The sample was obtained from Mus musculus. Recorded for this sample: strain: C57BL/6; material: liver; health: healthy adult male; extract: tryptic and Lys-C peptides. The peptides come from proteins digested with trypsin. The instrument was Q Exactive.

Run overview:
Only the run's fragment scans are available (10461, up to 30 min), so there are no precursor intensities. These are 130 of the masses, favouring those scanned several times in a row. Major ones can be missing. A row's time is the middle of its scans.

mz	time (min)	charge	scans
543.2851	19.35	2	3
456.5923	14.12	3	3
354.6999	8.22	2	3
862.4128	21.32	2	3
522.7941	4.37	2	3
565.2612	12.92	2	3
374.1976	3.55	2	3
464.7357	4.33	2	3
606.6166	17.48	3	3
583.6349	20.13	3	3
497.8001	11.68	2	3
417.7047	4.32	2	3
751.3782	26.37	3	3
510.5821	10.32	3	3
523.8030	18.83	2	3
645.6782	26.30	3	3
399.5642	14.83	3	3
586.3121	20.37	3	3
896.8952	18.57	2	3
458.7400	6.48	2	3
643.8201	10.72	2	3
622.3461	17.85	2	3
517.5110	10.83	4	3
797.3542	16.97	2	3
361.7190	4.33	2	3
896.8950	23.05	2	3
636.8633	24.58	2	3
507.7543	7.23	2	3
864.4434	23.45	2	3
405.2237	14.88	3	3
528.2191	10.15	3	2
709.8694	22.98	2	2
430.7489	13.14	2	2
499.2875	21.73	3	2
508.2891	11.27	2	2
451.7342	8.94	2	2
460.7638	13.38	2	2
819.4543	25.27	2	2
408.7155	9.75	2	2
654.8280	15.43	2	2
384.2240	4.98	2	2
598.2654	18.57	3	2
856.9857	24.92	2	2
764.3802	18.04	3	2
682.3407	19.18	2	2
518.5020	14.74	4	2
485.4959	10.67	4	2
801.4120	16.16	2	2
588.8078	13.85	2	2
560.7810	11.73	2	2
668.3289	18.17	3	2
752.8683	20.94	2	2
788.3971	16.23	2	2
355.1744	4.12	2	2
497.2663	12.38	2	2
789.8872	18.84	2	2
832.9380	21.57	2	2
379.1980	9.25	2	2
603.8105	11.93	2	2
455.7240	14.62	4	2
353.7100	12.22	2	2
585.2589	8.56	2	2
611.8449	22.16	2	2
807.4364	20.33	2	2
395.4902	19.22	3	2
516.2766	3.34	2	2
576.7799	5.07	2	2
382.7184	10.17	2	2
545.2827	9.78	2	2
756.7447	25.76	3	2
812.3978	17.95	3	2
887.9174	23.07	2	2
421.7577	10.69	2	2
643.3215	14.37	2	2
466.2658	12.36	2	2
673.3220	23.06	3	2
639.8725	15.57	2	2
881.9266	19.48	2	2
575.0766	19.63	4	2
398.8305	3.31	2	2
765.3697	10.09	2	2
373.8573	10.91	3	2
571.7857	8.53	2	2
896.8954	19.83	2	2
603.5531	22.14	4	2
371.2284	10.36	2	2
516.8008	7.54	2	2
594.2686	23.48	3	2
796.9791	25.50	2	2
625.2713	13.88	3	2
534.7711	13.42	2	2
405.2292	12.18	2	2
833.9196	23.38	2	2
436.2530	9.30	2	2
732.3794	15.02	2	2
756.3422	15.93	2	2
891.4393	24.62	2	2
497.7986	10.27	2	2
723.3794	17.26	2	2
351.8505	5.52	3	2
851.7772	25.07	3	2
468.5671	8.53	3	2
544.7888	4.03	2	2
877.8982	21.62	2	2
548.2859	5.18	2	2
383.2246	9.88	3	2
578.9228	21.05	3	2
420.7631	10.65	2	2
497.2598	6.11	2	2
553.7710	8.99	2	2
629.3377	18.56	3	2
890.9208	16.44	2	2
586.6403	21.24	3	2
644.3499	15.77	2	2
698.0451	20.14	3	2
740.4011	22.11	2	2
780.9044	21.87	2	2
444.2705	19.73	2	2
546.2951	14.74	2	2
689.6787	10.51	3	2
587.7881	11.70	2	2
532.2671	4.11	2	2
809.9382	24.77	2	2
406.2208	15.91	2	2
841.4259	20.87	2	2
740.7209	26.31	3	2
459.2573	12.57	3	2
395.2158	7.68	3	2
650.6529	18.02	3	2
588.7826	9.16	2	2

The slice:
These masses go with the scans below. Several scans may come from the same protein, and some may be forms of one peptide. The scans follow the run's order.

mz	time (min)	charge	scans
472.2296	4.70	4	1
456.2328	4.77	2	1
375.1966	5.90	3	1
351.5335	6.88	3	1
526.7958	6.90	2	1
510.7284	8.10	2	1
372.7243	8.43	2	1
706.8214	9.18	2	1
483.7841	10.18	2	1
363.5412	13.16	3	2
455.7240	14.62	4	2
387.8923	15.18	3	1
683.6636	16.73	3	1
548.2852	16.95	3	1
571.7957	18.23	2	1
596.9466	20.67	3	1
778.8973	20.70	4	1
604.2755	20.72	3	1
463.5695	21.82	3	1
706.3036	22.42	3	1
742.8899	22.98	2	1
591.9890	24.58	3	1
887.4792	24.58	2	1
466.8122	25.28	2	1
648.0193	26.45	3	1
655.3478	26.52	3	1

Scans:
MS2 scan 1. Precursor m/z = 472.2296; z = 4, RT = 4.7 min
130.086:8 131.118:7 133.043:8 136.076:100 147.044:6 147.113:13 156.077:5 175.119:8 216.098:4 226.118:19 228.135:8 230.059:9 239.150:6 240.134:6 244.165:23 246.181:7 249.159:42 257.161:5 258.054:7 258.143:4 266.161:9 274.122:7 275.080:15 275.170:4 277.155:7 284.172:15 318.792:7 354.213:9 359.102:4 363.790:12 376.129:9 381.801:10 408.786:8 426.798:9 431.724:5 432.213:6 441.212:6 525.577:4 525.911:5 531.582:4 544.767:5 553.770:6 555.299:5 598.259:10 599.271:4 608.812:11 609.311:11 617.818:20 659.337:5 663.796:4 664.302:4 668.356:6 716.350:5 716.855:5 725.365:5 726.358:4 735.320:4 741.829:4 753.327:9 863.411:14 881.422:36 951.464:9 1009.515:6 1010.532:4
Assignments: y1 +K 147.113 | y2 +H 284.172 | y4 +RD 555.299 | y7 +PND 881.422 | y7(2+) 441.212 | y8 +K 1009.515 | y10(2+) +PQ 617.818 | y12(2+) +NT 725.365 | b2 +YL 277.155 | y1-NH3 130.086 | y2-H2O 266.161 | y7-H2O 863.411 | y7-H2O(2+) 432.213 | y10-H2O(2+) 608.812 | y10-NH3(2+) 609.311 | y11-H2O(2+) 659.337 | y12-NH3(2+) 716.855 | a2 249.159 | NT internal 216.098 | PQ internal 226.118 | QK internal 257.161 | LC[+57.0215] internal 274.122 | C[+57.0215]N internal 275.080 | PQK internal 354.213 | C[+57.0215]NT internal 376.129 | PNDRD internal 598.259 | PNDRDH internal 735.320 | imm(C(cam)) 133.043 | imm(Y) 136.076
What it could be:
  YLC[+57.0215]NTPQKPNDRDHK (99%)

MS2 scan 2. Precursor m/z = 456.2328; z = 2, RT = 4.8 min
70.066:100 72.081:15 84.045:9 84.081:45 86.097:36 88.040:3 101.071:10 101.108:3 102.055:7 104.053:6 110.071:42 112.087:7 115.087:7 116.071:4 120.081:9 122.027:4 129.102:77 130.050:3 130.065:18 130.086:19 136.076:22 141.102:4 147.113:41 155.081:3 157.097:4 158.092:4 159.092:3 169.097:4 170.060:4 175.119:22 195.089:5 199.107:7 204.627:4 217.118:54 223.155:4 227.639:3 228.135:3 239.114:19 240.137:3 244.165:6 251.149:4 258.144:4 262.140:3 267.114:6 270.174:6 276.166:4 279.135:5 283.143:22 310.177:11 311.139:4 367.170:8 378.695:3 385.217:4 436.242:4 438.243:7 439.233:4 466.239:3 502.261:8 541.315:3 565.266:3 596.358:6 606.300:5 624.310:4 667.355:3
Assignments: y2 +PT 217.118 | b2 +TH 239.114 | b3 +Q 367.170 | b4 +V 466.239 | b6 +SA 624.310 | y1-H2O 102.055 | y2-H2O 199.107 | b6-H2O 606.300 | a4 438.243 | VSA internal 258.144 | imm(P) 70.066 | imm(V) 72.081 | imm(Q-NH3) 84.045 | imm(Q) 101.071 | imm(H) 110.071
What it could be:
  THQVSAAPT (95%)

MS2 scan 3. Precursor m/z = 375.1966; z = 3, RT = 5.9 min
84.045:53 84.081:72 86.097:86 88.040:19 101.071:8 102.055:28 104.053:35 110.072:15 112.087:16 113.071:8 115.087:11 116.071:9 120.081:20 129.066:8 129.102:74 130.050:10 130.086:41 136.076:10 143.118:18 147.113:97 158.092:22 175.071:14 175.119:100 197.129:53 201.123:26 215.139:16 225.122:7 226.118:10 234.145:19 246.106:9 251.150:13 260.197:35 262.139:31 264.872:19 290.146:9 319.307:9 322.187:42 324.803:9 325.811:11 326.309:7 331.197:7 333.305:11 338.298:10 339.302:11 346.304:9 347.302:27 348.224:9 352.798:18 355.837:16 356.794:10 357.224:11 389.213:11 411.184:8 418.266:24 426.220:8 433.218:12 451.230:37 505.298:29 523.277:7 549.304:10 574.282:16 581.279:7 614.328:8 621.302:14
Assignments: y1 +R 175.119 | y2 +F 322.187 | y3 +E 451.230 | y3(2+) 226.118 | b3 +KTT 331.197 | b5 +QD 574.282 | y1-NH3 158.092 | y3-H2O 433.218 | imm(E-H2O) 84.045 | imm(K-NH3) 84.081 | imm(D) 88.040 | imm(Q) 101.071 | imm(E) 102.055 | imm(R-NH3) 112.087 | imm(F) 120.081
What it could be:
  KTTQDVEFR (98%)

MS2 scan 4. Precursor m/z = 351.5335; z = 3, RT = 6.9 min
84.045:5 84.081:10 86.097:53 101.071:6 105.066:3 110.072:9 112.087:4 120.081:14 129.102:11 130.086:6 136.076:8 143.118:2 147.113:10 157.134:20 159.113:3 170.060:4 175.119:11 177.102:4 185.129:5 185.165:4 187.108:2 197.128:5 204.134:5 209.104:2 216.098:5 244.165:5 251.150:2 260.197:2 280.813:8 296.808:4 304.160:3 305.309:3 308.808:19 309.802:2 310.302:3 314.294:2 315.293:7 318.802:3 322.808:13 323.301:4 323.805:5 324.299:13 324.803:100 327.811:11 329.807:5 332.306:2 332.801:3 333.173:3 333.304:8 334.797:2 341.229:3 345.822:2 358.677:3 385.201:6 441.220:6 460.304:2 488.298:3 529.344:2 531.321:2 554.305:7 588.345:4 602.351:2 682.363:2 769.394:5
Assignments: y1 +R 175.119 | y2 +E 304.160 | y3 +H 441.220 | y4 +L 554.305 | y5 +Q 682.363 | y6 +S 769.394 | y6(2+) 385.201 | b2 +AL 185.129 | y5-NH3(2+) 333.173 | a2 157.134 | imm(E-H2O) 84.045 | imm(L/I) 86.097 | imm(Q) 101.071 | imm(H) 110.072 | imm(R-NH3) 112.087
What it could be:
  ALVSQLHER (99%)

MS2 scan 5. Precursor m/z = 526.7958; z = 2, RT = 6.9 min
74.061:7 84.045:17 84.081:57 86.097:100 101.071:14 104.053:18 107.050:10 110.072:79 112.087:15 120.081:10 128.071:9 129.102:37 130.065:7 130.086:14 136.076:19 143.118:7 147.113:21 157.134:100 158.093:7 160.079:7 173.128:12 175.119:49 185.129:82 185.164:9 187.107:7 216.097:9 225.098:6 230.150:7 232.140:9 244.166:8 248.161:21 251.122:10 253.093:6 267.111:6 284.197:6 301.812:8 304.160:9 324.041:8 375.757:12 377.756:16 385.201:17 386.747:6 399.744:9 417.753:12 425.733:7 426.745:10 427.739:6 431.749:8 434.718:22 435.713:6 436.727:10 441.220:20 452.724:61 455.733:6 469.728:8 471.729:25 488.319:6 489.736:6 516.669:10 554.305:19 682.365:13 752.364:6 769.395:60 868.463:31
The same neutral mass as scan 4, at another charge and at about the same time. Recurring here: scan 4's b2, y1, y2, y3, y4, y5, y6 and y6(2+).
Assignments: y1 +R 175.119 | y2 +E 304.160 | y3 +H 441.220 | y4 +L 554.305 | y5 +Q 682.365 | y6 +S 769.395 | y6(2+) 385.201 | y7 +V 868.463 | b2 +AL 185.129 | b3 +V 284.197 | y1-NH3 158.093 | y6-NH3 752.364 | y7-H2O(2+) 425.733 | a2 157.134 | VS internal 187.107 | SQ internal 216.097 | HE internal 267.111 | imm(E-H2O) 84.045 | imm(L/I) 86.097 | imm(Q) 101.071 | imm(H) 110.072 | imm(R-NH3) 112.087
What it could be:
  ALVSQLHER (99%)

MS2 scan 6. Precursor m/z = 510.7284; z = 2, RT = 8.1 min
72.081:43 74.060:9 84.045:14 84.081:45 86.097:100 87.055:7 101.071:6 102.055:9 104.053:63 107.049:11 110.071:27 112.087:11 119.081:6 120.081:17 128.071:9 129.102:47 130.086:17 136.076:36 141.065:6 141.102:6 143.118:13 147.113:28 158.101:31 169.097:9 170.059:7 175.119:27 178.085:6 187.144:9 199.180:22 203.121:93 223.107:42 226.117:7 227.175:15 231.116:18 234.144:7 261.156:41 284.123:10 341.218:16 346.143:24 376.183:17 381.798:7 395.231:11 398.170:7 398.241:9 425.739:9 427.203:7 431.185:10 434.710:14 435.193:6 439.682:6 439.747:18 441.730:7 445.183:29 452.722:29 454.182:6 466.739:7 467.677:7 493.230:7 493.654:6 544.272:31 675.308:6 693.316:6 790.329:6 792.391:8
Assignments: y1 +K 147.113 | y2 +N 261.156 | y3 +N[+0.9840] 376.183 | y5 +PA 544.272 | y6 +M 675.308 | b2 +MV 231.116 | b3 +D 346.143 | y1-H2O 129.102 | y1-NH3 130.086 | a2 203.121 | PAN[+0.9840] internal 284.123 | PAN[+0.9840]N internal 398.170 | imm(V) 72.081 | imm(K-NH3) 84.081 | imm(N) 87.055 | imm(M) 104.053
What it could be:
  MVDMPAN[+0.9840]NK (95%)

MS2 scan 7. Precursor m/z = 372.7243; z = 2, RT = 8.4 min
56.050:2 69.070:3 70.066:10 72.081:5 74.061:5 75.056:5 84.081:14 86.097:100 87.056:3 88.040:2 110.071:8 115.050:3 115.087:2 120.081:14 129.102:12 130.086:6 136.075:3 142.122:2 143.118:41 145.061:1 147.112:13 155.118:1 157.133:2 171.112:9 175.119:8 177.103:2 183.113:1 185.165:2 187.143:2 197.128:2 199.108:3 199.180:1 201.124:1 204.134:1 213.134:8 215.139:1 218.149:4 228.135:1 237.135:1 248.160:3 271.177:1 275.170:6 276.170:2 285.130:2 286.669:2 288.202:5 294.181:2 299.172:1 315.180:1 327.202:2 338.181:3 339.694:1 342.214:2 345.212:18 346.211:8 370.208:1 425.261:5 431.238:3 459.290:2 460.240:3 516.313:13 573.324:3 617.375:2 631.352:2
Assignments: no ion series assigned
What it could be: none found

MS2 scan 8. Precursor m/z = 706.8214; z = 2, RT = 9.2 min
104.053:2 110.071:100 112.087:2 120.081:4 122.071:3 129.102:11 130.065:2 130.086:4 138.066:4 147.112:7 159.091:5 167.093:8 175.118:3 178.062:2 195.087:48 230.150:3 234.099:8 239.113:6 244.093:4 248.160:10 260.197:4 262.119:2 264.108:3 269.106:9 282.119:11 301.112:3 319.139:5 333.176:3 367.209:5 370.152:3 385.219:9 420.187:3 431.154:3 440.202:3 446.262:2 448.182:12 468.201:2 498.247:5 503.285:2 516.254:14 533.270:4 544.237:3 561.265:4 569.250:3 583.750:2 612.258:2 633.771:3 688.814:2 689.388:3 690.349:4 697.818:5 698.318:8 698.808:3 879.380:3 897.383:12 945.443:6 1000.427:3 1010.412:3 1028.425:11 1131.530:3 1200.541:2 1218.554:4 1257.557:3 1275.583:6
Assignments: y1 +K 147.112 | y2 +T 248.160 | y3 +H 385.219 | y4 +M 516.254 | y9 945.443 | y10 +W 1131.530 | y11 +S 1218.554 | y12 +G 1275.583 | b2 +HG 195.087 | b3 +S 282.119 | b4 +W 468.201 | b6 +GS 612.258 | b9 +GLD 897.383 | b10 +M 1028.425 | b12(2+) +HT 633.771 | y1-H2O 129.102 | y1-NH3 130.086 | y2-H2O 230.150 | y3-H2O 367.209 | y4-H2O 498.247 | y11-H2O 1200.541 | y12-H2O 1257.557 | b3-H2O 264.108 | b9-H2O 879.380 | b10-H2O 1010.412 | a2 167.093 | a4 440.202 | a10 1000.427 | p-H2O(2+) 697.818 | HT internal 239.113 | MH internal 269.106 | MHT internal 370.152 | imm(M) 104.053 | imm(H) 110.071 | imm(W) 159.091
What it could be:
  HGSWGSGLDMHTK (90%)

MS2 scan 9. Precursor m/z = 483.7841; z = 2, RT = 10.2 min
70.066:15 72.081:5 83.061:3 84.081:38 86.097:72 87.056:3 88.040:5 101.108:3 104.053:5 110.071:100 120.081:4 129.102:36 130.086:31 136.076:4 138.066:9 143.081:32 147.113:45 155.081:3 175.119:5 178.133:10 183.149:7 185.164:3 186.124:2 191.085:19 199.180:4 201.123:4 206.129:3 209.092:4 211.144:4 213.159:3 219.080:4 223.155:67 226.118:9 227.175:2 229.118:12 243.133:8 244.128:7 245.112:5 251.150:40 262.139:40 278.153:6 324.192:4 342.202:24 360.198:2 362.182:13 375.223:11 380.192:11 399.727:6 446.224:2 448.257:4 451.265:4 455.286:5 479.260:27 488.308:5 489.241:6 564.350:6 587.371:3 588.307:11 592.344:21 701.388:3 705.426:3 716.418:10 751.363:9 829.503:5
Assignments: y1 +K 147.113 | y2 +D 262.139 | y3 +I 375.223 | y4 +L 488.308 | y5 +V 587.371 | y6 +E 716.418 | y7 +I 829.503 | b2 +HI 251.150 | b3 +E 380.192 | b4 +V 479.260 | b5 +L 592.344 | b6 +I 705.426 | y1-H2O 129.102 | y1-NH3 130.086 | y2-H2O 244.128 | y2-NH3 245.112 | b3-H2O 362.182 | a2 223.155 | a4 451.265 | a5 564.350 | VL-CO internal 185.164 | LI-CO internal 199.180 | EV-CO internal 201.123 | VL internal 213.159 | LI internal 227.175 | EV internal 229.118 | IE internal 243.133 | IEV-H2O internal 324.192 | IEV internal 342.202 | IEVL internal 455.286 | imm(V) 72.081 | imm(K-NH3) 84.081 | imm(L/I) 86.097 | imm(D) 88.040 | imm(K) 101.108 | imm(H) 110.071
What it could be:
  HIEVLIDK (99%)

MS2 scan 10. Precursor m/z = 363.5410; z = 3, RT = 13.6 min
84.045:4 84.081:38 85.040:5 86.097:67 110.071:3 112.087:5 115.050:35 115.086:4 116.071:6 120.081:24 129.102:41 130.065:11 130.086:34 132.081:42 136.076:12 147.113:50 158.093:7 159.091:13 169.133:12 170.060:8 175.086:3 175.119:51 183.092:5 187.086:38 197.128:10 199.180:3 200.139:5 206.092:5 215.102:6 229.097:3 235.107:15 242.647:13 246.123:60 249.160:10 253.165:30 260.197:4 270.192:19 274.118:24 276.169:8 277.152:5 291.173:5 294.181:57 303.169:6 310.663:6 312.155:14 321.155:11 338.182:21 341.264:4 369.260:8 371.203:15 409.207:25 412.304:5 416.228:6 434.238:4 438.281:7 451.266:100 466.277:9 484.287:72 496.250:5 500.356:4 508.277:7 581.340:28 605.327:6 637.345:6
Assignments: y1 +R 175.119 | y5 605.327 | y5(2+) 303.169 | b3 +QKN 371.203 | b4 +L 484.287 | b4(2+) 242.647 | y1-NH3 158.093 | y2-H2O 270.192 | b2-H2O(2+) 120.081 | b4-H2O 466.277 | imm(E-H2O) 84.045 | imm(K-NH3) 84.081 | imm(L/I) 86.097 | imm(R-NH3) 112.087
What it could be:
  QKNLSTEIR (50%)
  another sequence or form (50%)

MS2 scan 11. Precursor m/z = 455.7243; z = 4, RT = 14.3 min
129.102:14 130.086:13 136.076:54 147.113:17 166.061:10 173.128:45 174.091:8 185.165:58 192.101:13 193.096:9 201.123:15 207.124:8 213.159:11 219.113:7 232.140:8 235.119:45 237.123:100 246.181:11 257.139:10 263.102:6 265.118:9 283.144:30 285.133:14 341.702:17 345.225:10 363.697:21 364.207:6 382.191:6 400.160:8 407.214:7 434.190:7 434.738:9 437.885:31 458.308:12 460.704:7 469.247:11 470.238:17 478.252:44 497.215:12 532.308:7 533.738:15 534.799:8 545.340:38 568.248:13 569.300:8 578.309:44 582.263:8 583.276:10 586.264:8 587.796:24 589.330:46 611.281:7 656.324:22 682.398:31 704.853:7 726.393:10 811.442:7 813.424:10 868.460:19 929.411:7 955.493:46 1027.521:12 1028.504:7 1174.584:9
Assignments: y1 +K 147.113 | y2 +V 246.181 | y5 +SAQ 532.308 | y6 +G 589.330 | y7 +H 726.393 | y7(2+) 363.697 | y8 +S 813.424 | y8(2+) 407.214 | y10 +DV 1027.521 | y11 +F 1174.584 | y11(2+) 587.796 | y12(2+) +H 656.324 | y12(3+) 437.885 | y13(2+) +P 704.853 | y13(3+) 470.238 | b2 +TY 265.118 | y1-H2O 129.102 | y1-NH3 130.086 | a2 237.123 | HFD internal 400.160 | PHFD internal 497.215 | imm(Y) 136.076
What it could be:
  TYFPHFDVSHGSAQVK (99%)
Likely interfering peptide: VISLSGEHSIIGR, 3+, precursor 456.59. Ions: b2 213.159 | y2 232.140 | y3 345.225 | y4 458.308 | y5 545.340 | y6 682.398 | y7 811.442 | y8 868.460 | y9 955.493

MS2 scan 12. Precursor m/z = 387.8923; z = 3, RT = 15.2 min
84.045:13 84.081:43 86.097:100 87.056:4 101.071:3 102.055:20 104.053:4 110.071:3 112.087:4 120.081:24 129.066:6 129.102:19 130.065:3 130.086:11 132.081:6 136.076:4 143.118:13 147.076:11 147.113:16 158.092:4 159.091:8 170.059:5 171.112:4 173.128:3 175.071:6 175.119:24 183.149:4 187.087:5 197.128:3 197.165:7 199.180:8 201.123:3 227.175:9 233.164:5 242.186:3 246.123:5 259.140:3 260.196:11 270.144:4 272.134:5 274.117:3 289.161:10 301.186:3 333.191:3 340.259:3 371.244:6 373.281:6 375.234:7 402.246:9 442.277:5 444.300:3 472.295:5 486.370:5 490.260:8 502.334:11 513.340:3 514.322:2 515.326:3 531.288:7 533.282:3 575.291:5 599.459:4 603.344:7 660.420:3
Assignments: y1 +R 175.119 | y2 +N 289.161 | y3 +I 402.246 | y4 +E 531.288 | b4 502.334 | y1-NH3 158.092 | y2-NH3 272.134 | b3-H2O 371.244 | imm(E-H2O) 84.045 | imm(K-NH3) 84.081 | imm(L/I) 86.097 | imm(N) 87.056 | imm(E) 102.055 | imm(R-NH3) 112.087 | imm(F) 120.081
What it could be:
  KFILEEINR (99%)

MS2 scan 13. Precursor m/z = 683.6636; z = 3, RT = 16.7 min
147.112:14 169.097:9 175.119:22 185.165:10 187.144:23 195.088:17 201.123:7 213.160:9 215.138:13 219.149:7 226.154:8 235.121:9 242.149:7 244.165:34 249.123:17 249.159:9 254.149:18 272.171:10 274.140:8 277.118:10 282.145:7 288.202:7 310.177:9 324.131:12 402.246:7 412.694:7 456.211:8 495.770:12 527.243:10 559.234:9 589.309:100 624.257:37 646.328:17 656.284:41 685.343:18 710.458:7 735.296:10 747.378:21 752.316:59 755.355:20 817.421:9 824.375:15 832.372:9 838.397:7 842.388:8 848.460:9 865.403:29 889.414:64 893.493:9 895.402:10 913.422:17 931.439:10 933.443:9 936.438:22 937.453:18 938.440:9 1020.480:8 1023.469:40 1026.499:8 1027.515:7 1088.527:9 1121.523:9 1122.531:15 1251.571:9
Assignments: y1 +R 175.119 | y2 +I 288.202 | y3 +N 402.246 | y4 +C[+119.0041] 624.257 | y5 +Q 752.316 | y6 +I 865.403 | y7 +A 936.438 | y8 +S 1023.469 | y9 +V 1122.531 | y10 +E 1251.571 | y16(2+) 889.414 | b11 1026.499 | y5-NH3 735.296 | y15-NH3(2+) 832.372 | b3-H2O 254.149 | a3 244.165 | PPS internal 282.145 | PPSSS internal 456.211 | PPSSSA internal 527.243 | PSSSAE internal 559.234
What it could be:
  ASLPPSSSAEVSAIQC[+119.0041]NIR (90%)

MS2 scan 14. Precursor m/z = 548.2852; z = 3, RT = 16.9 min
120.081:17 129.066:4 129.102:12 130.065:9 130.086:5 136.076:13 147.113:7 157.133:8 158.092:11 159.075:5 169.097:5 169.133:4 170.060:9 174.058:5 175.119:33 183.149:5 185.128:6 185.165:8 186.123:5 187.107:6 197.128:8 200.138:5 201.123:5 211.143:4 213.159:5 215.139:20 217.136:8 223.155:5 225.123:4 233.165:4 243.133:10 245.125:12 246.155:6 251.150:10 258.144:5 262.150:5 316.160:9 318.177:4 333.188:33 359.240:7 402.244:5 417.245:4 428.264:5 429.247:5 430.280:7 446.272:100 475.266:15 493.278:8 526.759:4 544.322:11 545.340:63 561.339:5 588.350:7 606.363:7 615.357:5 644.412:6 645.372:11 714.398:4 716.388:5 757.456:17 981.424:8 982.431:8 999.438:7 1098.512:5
Assignments: y1 +R 175.119 | y2 +S 262.150 | y3 +A 333.188 | y4 +I 446.272 | y5 +V 545.340 | y6 +V 644.412 | b2 +EL 243.133 | b4 +LH 493.278 | b5 +L 606.363 | b8 +GC[+119.0041]N 999.438 | b9 +V 1098.512 | y1-NH3 158.092 | y2-NH3 245.125 | y3-NH3 316.160 | y4-H2O 428.264 | y4-NH3 429.247 | b2-H2O 225.123 | b4-H2O 475.266 | b5-H2O 588.350 | b6-H2O 645.372 | b8-H2O 981.424 | a2 215.139 | IA-CO internal 157.133 | AS internal 159.075 | IA internal 185.128 | VI-CO internal 185.165 | VI internal 213.159 | LH-CO internal 223.155 | LH internal 251.150 | b8-H2O iso1 982.431
What it could be:
  ELLHLGC[+119.0041]NVVIASR (85%)
  another sequence or form (15%)

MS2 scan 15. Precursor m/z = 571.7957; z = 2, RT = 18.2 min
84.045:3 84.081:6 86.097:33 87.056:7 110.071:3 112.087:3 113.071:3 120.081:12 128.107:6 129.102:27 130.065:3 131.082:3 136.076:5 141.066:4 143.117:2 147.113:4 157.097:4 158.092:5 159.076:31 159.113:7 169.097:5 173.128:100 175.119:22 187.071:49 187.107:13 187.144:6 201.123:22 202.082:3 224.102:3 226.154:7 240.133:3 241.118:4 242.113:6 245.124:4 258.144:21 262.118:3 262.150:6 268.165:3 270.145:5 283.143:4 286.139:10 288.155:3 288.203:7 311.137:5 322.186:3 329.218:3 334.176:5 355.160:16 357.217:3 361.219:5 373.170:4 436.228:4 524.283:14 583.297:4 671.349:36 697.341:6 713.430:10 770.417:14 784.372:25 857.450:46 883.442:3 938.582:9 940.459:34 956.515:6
Assignments: y1 +R 175.119 | y2 +S 262.150 | y3 +V 361.219 | y4 +Y 524.283 | y5 +F 671.349 | y6 +V 770.417 | y7 +S 857.450 | y8 +V 956.515 | b2 +DA 187.071 | b3 +V 286.139 | b4 +S 373.170 | y1-NH3 158.092 | y2-NH3 245.124 | b4-H2O 355.160 | a2 159.076 | a3 258.144 | VS-CO internal 159.113 | VS-H2O internal 169.097 | VS internal 187.107 | FY-CO internal 283.143 | FY internal 311.137 | SVF internal 334.176 | imm(R-NH3) 112.087 | imm(F) 120.081 | imm(Y) 136.076
What it could be:
  DAVSVFYVSR (99%)

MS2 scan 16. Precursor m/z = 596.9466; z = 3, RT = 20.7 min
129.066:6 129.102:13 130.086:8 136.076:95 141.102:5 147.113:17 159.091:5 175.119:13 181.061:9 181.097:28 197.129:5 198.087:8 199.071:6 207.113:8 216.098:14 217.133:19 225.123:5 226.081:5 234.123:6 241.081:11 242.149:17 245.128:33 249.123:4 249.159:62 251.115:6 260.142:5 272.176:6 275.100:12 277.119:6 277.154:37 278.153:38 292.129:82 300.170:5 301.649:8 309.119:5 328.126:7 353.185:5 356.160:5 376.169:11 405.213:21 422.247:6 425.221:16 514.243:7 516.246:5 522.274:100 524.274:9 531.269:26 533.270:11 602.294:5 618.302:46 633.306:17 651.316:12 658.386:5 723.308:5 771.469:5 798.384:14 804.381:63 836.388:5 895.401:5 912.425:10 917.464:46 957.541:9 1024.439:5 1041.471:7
Assignments: y1 +K 147.113 | y2 +M 278.153 | y3 +F 425.221 | y4 +P 522.274 | y5 +E 651.316 | y6 +F 798.384 | y7 +N 912.425 | y8 +E 1041.471 | b2 +YQ 292.129 | b3 +L 405.213 | b4 +Q 533.270 | y1-H2O 129.102 | y1-NH3 130.086 | y2-H2O 260.142 | y5-H2O 633.306 | y7-NH3 895.401 | y8-NH3 1024.439 | y13-H2O(2+) 804.381 | b2-NH3 275.100 | b4-NH3 516.246 | b5-H2O 602.294 | QS-H2O internal 198.087 | QS internal 216.098 | PF-CO internal 217.133 | QL internal 242.149 | PF internal 245.128 | FE-CO internal 249.123 | FE internal 277.119 | PFM internal 376.169 | imm(Y) 136.076
What it could be:
  YQLQSQENFEPFMK (99%)

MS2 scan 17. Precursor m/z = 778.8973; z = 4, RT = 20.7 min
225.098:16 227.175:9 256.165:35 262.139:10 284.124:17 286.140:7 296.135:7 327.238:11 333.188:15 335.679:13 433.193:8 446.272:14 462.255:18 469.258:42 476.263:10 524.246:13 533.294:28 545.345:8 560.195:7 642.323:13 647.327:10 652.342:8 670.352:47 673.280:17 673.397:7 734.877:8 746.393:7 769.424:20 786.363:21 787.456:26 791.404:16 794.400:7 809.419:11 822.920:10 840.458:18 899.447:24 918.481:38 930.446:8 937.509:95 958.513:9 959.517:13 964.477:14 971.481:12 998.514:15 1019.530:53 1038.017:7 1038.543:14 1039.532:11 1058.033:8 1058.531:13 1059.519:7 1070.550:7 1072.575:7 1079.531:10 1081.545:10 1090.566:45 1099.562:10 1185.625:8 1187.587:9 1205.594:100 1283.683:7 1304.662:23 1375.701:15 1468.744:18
Assignments: y2 +DK 262.139 | y4 +SL 462.255 | y5 +A 533.294 | y6 +H 670.352 | y6(2+) 335.679 | y7 +V 769.424 | y8 +A 840.458 | y9 +P 937.509 | y9(2+) 469.258 | y11 +FT 1185.625 | y14 +PAD 1468.744 | y14(2+) 734.877 | y20(2+) 1058.033 | b2 +LL 227.175 | b5 +SHC[+119.0041] 673.280 | b6 +L 786.363 | b7 +L 899.447 | b8 +V 998.514 | b9 +T 1099.562 | b11 +LA 1283.683 | b14(2+) +SHH 822.920 | b17(2+) +PAD 964.477 | b18(2+) +F 1038.017 | y6-H2O 652.342 | y12-NH3(2+) 642.323 | y15-H2O(2+) 794.400 | b9-H2O 1081.545 | b19-H2O(2+) 1079.531 | SH internal 225.098 | PAD internal 284.124 | ASH internal 296.135 | ASHH internal 433.193 | PAVHA internal 476.263 | LSHC[+119.0041] internal 560.195 | y20(2+) iso1 1058.531
What it could be:
  LLSHC[+119.0041]LLVTLASHHPADFTPAVHASLDK (85%)
  another sequence or form (15%)

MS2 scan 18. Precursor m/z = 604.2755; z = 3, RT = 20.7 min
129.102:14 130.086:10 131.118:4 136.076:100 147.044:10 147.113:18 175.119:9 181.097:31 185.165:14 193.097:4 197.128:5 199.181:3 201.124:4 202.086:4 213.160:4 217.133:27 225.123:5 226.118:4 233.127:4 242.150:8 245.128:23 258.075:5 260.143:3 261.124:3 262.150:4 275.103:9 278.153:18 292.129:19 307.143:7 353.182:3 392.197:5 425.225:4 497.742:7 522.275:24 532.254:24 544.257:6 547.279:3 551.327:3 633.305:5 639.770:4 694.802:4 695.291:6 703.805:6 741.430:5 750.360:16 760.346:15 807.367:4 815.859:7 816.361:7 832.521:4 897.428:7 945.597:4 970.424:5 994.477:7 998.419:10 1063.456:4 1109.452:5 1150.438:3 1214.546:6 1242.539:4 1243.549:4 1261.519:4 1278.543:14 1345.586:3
Relative to scan 16, the neutral mass is about 21.99 Da heavier. Recurring here: that scan's b2, y1, y2, y3 and y4. Moved by the same mass: scan 16's y8 to 1063.456.
Assignments: y1 +K 147.113 | y2 +M 278.153 | y3 +F 425.225 | y4 +P 522.275 | y8 1063.456 | y10 +SQ 1278.543 | y10(2+) 639.770 | y11(2+) +Q 703.805 | y12(2+) +L 760.346 | b2 +YQ 292.129 | y1-H2O 129.102 | y1-NH3 130.086 | y2-H2O 260.143 | y2-NH3 261.124 | y10-NH3 1261.519 | y11-H2O(2+) 694.802 | y11-NH3(2+) 695.291 | y13-NH3(2+) 815.859 | b2-NH3 275.103 | PF-CO internal 217.133 | QL internal 242.150 | PF internal 245.128 | imm(Y) 136.076 | y13-NH3(2+) iso1 816.361
What it could be:
  YQLQSQENFEPFMK with a sodium ion in place of a proton (+21.982 Da); the site is not settled (90%)

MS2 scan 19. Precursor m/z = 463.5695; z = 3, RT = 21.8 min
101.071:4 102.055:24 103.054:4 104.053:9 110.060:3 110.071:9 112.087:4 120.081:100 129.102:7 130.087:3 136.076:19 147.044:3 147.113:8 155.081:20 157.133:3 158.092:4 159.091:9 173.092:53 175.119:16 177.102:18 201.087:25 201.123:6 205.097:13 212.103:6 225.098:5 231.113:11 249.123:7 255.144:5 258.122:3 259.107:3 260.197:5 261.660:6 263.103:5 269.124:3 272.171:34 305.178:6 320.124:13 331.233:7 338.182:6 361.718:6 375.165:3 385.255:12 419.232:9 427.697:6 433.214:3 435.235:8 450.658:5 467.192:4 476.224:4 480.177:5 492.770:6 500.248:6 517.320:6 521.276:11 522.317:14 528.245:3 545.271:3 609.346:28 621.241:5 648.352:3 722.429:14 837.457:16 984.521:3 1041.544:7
Assignments: y1 +R 175.119 | y2 +P 272.171 | y3 +I 385.255 | y4 +H 522.317 | y4(2+) 261.660 | y5 +S 609.346 | y5(2+) 305.178 | y6 +L 722.429 | y6(2+) 361.718 | y7 +D 837.457 | y7(2+) 419.232 | y8 +F 984.521 | y8(2+) 492.770 | y9 +G 1041.544 | y9(2+) 521.276 | b2 +AE 201.087 | y1-NH3 158.092 | y2-NH3 255.144 | a2 173.092 | FG-CO internal 177.102 | LS internal 201.123 | FG internal 205.097 | SH internal 225.098 | FD internal 263.103 | GFD internal 320.124 | LSH internal 338.182 | SHIP internal 435.235 | FGFD internal 467.192 | imm(E) 102.055 | imm(H) 110.071 | imm(R-NH3) 112.087 | imm(F) 120.081
What it could be:
  AEFGFDLSHIPR (99%)

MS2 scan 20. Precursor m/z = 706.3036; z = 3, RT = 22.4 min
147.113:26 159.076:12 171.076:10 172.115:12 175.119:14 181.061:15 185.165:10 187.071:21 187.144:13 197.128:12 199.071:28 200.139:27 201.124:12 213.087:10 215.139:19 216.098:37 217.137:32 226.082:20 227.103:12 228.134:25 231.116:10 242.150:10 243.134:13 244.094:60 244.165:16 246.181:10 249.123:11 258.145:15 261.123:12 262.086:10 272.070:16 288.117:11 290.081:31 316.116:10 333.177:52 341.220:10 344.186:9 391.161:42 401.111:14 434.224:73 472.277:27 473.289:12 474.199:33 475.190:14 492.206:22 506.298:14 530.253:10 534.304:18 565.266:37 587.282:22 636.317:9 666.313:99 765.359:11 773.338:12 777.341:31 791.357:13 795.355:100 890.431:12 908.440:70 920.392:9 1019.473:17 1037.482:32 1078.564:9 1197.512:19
Assignments: y1 +K 147.113 | y3 +GE 333.177 | y4 +T 434.224 | y5 +M 565.266 | y6 +T 666.313 | y7 +E 795.355 | y8 +L 908.440 | y9 +E 1037.482 | y10 +C[+57.0215] 1197.512 | b2 +NE 244.094 | b3 +F 391.161 | b4 +T 492.206 | b7 +LGE 791.357 | b8 +E 920.392 | y2-H2O 258.145 | y7-H2O 777.341 | y8-H2O 890.431 | y9-H2O 1019.473 | b2-H2O 226.082 | b4-H2O 474.199 | b5-H2O 587.282 | a2 216.098 | TG internal 159.076 | GE internal 187.071 | TL-CO internal 187.144 | TL-H2O internal 197.128 | TL internal 215.139 | EL internal 243.134 | FT internal 249.123 | EC[+57.0215]-CO internal 262.086 | EC[+57.0215]-H2O internal 272.070 | TGE internal 288.117 | EC[+57.0215] internal 290.081 | GEE internal 316.116
What it could be:
  NEFTLGEEC[+57.0215]ELETMTGEK (99%)

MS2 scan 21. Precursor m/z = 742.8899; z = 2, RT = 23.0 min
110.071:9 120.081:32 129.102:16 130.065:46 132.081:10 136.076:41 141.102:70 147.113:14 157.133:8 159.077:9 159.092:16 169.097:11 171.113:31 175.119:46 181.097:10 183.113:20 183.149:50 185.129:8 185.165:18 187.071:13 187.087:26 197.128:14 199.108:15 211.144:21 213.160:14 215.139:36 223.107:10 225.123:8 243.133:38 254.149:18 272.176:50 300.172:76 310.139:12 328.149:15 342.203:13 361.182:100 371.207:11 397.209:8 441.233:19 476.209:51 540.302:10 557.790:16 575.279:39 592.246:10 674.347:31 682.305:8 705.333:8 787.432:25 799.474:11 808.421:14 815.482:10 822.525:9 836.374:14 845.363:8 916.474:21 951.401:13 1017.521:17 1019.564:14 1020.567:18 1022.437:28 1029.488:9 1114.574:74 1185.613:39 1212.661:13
Assignments: y1 +R 175.119 | y3 +GE 361.182 | y4 +N[+0.9840] 476.209 | y5 +V 575.279 | y6 +V 674.347 | y7 +L 787.432 | y8 +E 916.474 | y9 +T 1017.521 | y10 +P 1114.574 | y10(2+) 557.790 | y11 +A 1185.613 | b2 +LW 300.172 | b3 +A 371.207 | a2 272.176 | AP-CO internal 141.102 | GE-CO internal 159.077 | AP internal 169.097 | PT-CO internal 171.113 | PT-H2O internal 181.097 | LV-CO internal 185.165 | GE internal 187.071 | PT internal 199.108 | LV internal 213.160 | EL-CO internal 215.139 | EL-H2O internal 225.123 | EL internal 243.133 | PTE-H2O internal 310.139 | PTE internal 328.149 | ELV internal 342.203 | PTEL internal 441.233 | PTELV internal 540.302 | imm(W) 159.092
What it could be:
  LWAPTELVVN[+0.9840]GER (99%)

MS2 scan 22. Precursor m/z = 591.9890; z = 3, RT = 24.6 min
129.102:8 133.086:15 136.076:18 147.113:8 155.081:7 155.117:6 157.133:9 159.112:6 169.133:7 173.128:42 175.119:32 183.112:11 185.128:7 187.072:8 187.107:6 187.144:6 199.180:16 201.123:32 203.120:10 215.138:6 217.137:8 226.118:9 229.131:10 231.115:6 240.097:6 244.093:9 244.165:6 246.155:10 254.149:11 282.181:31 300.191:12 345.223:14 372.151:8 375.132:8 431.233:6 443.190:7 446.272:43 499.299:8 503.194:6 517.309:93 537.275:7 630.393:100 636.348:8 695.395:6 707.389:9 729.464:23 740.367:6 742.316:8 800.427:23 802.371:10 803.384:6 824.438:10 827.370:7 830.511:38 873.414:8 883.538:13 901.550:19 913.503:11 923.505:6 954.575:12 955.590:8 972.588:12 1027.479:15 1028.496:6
Assignments: y1 +R 175.119 | y2 +A 246.155 | y3 +V 345.223 | y4 +T 446.272 | y5 +A 517.309 | y6 +L 630.393 | y7 +V 729.464 | y8 +T 830.511 | y9 +A 901.550 | y10 +A 972.588 | b2 +IS 201.123 | b3 +V 300.191 | b4 +M 431.233 | b8 802.371 | b9 +A 873.414 | y2-NH3 229.131 | y5-H2O 499.299 | y9-H2O 883.538 | y10-H2O 954.575 | b2-H2O 183.112 | b3-H2O 282.181 | b11-H2O 1027.479 | a2 173.128 | LA-CO internal 157.133 | SV-CO internal 159.112 | LA internal 185.128 | GE internal 187.072 | SV internal 187.107 | VM-CO internal 203.120 | VM internal 231.115 | GGE internal 244.093 | GGEQ internal 372.151 | MGGE internal 375.132
What it could be:
  ISVMGGEQAATVLATVAR (99%)

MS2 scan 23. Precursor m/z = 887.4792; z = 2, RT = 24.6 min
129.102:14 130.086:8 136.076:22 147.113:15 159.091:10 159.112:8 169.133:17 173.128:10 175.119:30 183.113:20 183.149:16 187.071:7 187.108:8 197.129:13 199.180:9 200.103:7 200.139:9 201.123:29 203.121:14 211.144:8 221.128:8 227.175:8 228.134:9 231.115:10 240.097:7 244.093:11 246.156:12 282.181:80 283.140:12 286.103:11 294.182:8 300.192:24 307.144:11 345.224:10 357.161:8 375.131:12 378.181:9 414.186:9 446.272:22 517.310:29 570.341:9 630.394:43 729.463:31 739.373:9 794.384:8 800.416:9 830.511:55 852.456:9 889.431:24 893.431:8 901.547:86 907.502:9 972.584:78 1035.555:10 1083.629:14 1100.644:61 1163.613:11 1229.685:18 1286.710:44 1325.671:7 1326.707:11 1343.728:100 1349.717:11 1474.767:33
The same neutral mass as scan 22, in a different charge state and at about the same time. The peaks in common include that scan's y3, y4, y5, y6, y7, y8, y9 and y10.
Assignments: y1 +R 175.119 | y2 +A 246.156 | y3 +V 345.224 | y4 +T 446.272 | y5 +A 517.310 | y6 +L 630.394 | y7 +V 729.463 | y8 +T 830.511 | y9 +A 901.547 | y10 +A 972.584 | y11 +Q 1100.644 | y12 +E 1229.685 | y13 +G 1286.710 | y14 +G 1343.728 | y15 +M 1474.767 | b2 +IS 201.123 | b3 +V 300.192 | y14-NH3 1326.707 | b2-H2O 183.113 | b3-H2O 282.181 | a2 173.128 | SV-CO internal 159.112 | GE internal 187.071 | SV internal 187.108 | QA internal 200.103 | VM-CO internal 203.121 | VM internal 231.115 | GGE internal 244.093 | MGGE internal 375.131
What it could be:
  ISVMGGEQAATVLATVAR (99%)

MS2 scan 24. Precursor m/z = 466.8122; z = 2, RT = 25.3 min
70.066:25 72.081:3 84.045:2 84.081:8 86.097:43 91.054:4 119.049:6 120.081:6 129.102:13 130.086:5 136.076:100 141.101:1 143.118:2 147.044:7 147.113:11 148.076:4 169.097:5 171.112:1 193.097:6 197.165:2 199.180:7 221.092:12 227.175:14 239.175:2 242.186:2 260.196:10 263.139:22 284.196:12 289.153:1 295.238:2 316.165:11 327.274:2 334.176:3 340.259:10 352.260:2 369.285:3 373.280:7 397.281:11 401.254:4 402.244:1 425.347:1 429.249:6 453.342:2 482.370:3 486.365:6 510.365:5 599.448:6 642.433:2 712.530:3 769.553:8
Assignments: y1 +K 147.113 | y2 +L 260.196 | y3 +L 373.280 | y4 +L 486.365 | y5 +L 599.448 | y6 +L 712.530 | y7 +G 769.553 | b2 +YG 221.092 | b3 +L 334.176 | y1-H2O 129.102 | y1-NH3 130.086 | y2-H2O 242.186 | b3-H2O 316.165 | b4-H2O 429.249 | a2 193.097 | GL-CO internal 143.118 | GL internal 171.112 | LL-CO internal 199.180 | LL internal 227.175 | GLL internal 284.196 | LLL internal 340.259 | GLLL internal 397.281 | LLLL internal 453.342 | imm(K-NH3) 84.081 | imm(L/I) 86.097 | imm(Y) 136.076
What it could be:
  YGLLLLLK (99%)

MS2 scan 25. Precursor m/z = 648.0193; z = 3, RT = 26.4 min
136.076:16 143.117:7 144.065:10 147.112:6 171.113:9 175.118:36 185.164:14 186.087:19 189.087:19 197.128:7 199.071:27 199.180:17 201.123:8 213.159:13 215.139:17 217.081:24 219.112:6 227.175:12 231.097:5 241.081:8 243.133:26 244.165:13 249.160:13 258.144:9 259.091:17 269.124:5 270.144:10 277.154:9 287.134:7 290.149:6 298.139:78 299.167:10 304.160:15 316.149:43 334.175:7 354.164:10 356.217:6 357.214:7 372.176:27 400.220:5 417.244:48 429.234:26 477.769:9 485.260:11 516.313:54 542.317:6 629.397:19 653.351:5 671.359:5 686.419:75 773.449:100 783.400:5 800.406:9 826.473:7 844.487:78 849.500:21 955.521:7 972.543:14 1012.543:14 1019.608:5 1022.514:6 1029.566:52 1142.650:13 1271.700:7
Assignments: y1 +R 175.118 | y2 +E 304.160 | y3 +L 417.244 | y4 +V 516.313 | y5 +L 629.397 | y6 +G 686.419 | y7 +S 773.449 | y8 +A 844.487 | y9 +Q 972.543 | y10 +G 1029.566 | y11 +L 1142.650 | y12 +E 1271.700 | b2 +DT 217.081 | b3 +V 316.149 | b4 +L 429.234 | b5 +L 542.317 | b6 +E 671.359 | b7 +E 800.406 | y2-NH3 287.134 | y3-NH3 400.220 | y8-H2O 826.473 | y9-NH3 955.521 | y9-H2O(2+) 477.769 | y10-NH3 1012.543 | b2-H2O 199.071 | b3-H2O 298.139 | b6-H2O 653.351 | a2 189.087 | LG-CO internal 143.117 | LG internal 171.113 | VL-CO internal 185.164 | GQ internal 186.087 | LL-CO internal 199.180 | TV internal 201.123 | VL internal 213.159 | LE-CO internal 215.139 | LL internal 227.175 | EE-CO internal 231.097 | EE-H2O internal 241.081 | LE internal 243.133 | SGL internal 258.144 | EE internal 259.091 | LEE-H2O internal 354.164 | LLE internal 356.217 | SGLV internal 357.214 | LEE internal 372.176 | LLEE internal 485.260
What it could be:
  DTVLLEELGQASGLVLER (99%)

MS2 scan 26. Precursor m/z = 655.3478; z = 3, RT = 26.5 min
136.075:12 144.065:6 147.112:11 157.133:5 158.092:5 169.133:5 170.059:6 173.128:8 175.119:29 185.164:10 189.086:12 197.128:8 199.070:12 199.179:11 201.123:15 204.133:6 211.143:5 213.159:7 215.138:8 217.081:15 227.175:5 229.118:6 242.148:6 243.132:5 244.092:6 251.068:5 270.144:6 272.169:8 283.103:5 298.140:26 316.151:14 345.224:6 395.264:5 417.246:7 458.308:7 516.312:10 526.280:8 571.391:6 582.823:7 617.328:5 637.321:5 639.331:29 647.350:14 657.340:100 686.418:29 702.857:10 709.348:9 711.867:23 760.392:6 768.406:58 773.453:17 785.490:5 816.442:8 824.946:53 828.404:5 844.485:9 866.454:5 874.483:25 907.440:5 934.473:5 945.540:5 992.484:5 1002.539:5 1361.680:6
Assignments: no ion series assigned
What it could be: none found

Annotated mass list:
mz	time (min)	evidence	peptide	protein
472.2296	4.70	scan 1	YLC[+57.0215]NTPQKPNDRDHK	Slc27a2
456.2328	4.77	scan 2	THQVSAAPT	Scp2
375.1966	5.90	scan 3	KTTQDVEFR	Cyp2c70
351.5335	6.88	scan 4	ALVSQLHER	Mccc2
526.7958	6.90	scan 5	ALVSQLHER	Mccc2
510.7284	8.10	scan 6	MVDMPAN[+0.9840]NK	Mettl26
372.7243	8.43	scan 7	unknown	-
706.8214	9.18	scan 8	HGSWGSGLDMHTK	-
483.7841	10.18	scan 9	HIEVLIDK	Scp2
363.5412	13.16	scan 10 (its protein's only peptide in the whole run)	QKNLSTEIR (only a guess)	Tmc5, if the peptide is right (rests on one peptide)
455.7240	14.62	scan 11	TYFPHFDVSHGSAQVK	Hba (or a close relative)
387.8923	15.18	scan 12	KFILEEINR	Cyp2c70
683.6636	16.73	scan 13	ASLPPSSSAEVSAIQC[+119.0041]NIR	Pecr
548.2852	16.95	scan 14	ELLHLGC[+119.0041]NVVIASR	Pecr
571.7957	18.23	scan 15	DAVSVFYVSR	Slc27a2
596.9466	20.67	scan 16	YQLQSQENFEPFMK	Fabp1
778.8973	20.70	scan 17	LLSHC[+119.0041]LLVTLASHHPADFTPAVHASLDK	Hba (or a close relative)
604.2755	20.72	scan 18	YQLQSQENFEPFMK + a sodium ion in place of a proton (+21.982 Da) (site open)	Fabp1
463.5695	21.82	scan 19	AEFGFDLSHIPR	Dhdh
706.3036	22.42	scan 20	NEFTLGEEC[+57.0215]ELETMTGEK	Fabp1
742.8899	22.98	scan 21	LWAPTELVVN[+0.9840]GER	Dhdh
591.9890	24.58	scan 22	ISVMGGEQAATVLATVAR	Mccc2
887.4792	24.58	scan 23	ISVMGGEQAATVLATVAR	Mccc2
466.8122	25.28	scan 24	YGLLLLLK	Cyp2c70 (or a close relative)
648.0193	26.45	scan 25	DTVLLEELGQASGLVLER	Mettl26
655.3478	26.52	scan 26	unknown	-

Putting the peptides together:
- Scans 1 and 15: 2 peptides of Long-chain fatty acid transport protein 2 (Slc27a2, O35488). These scans cover residues 175-184 and 318-332 of its 620 residues.
- Scans 2 and 9: 2 peptides of Sterol carrier protein 2 (Scp2, P32020). These scans cover residues 143-150 and 416-424 of its 547 residues.
- Scans 3, 12 and 24: 3 peptides of Cytochrome P450 2C70 (Cyp2c70, Q91W64). These scans cover residues 241-249, 307-314 and 368-376 of its 489 residues. 1 of the peptides could also come from a close relative.
- Scans 4, 5, 22 and 23: 2 peptides of Methylcrotonoyl-CoA carboxylase beta chain, mitochondrial (Mccc2, Q3ULD5). These scans cover residues 51-59 and 470-487 of its 563 residues.
- Scans 6 and 25: 2 peptides of Methyltransferase-like 26 (Mettl26, Q9DCS2). These scans cover residues 171-197 of its 204 residues.
- Scans 11 and 17: 2 peptides of Hemoglobin subunit alpha (Hba, P01942). These scans cover residues 42-57 and 101-128 of its 142 residues.
- Scans 13 and 14: 2 peptides of Peroxisomal trans-2-enoyl-CoA reductase (Pecr, Q99MZ7). These scans cover residues 37-50 and 64-82 of its 303 residues.
- Scans 16, 18 and 20: 2 peptides of Fatty acid-binding protein, liver (Fabp1, P12710). These scans cover residues 7-20 and 61-78 of its 127 residues.
- Scans 19 and 21: 2 peptides of Trans-1,2-dihydrobenzene-1,2-diol dehydrogenase (Dhdh, Q9DBB8). These scans cover residues 152-163 and 252-264 of its 333 residues.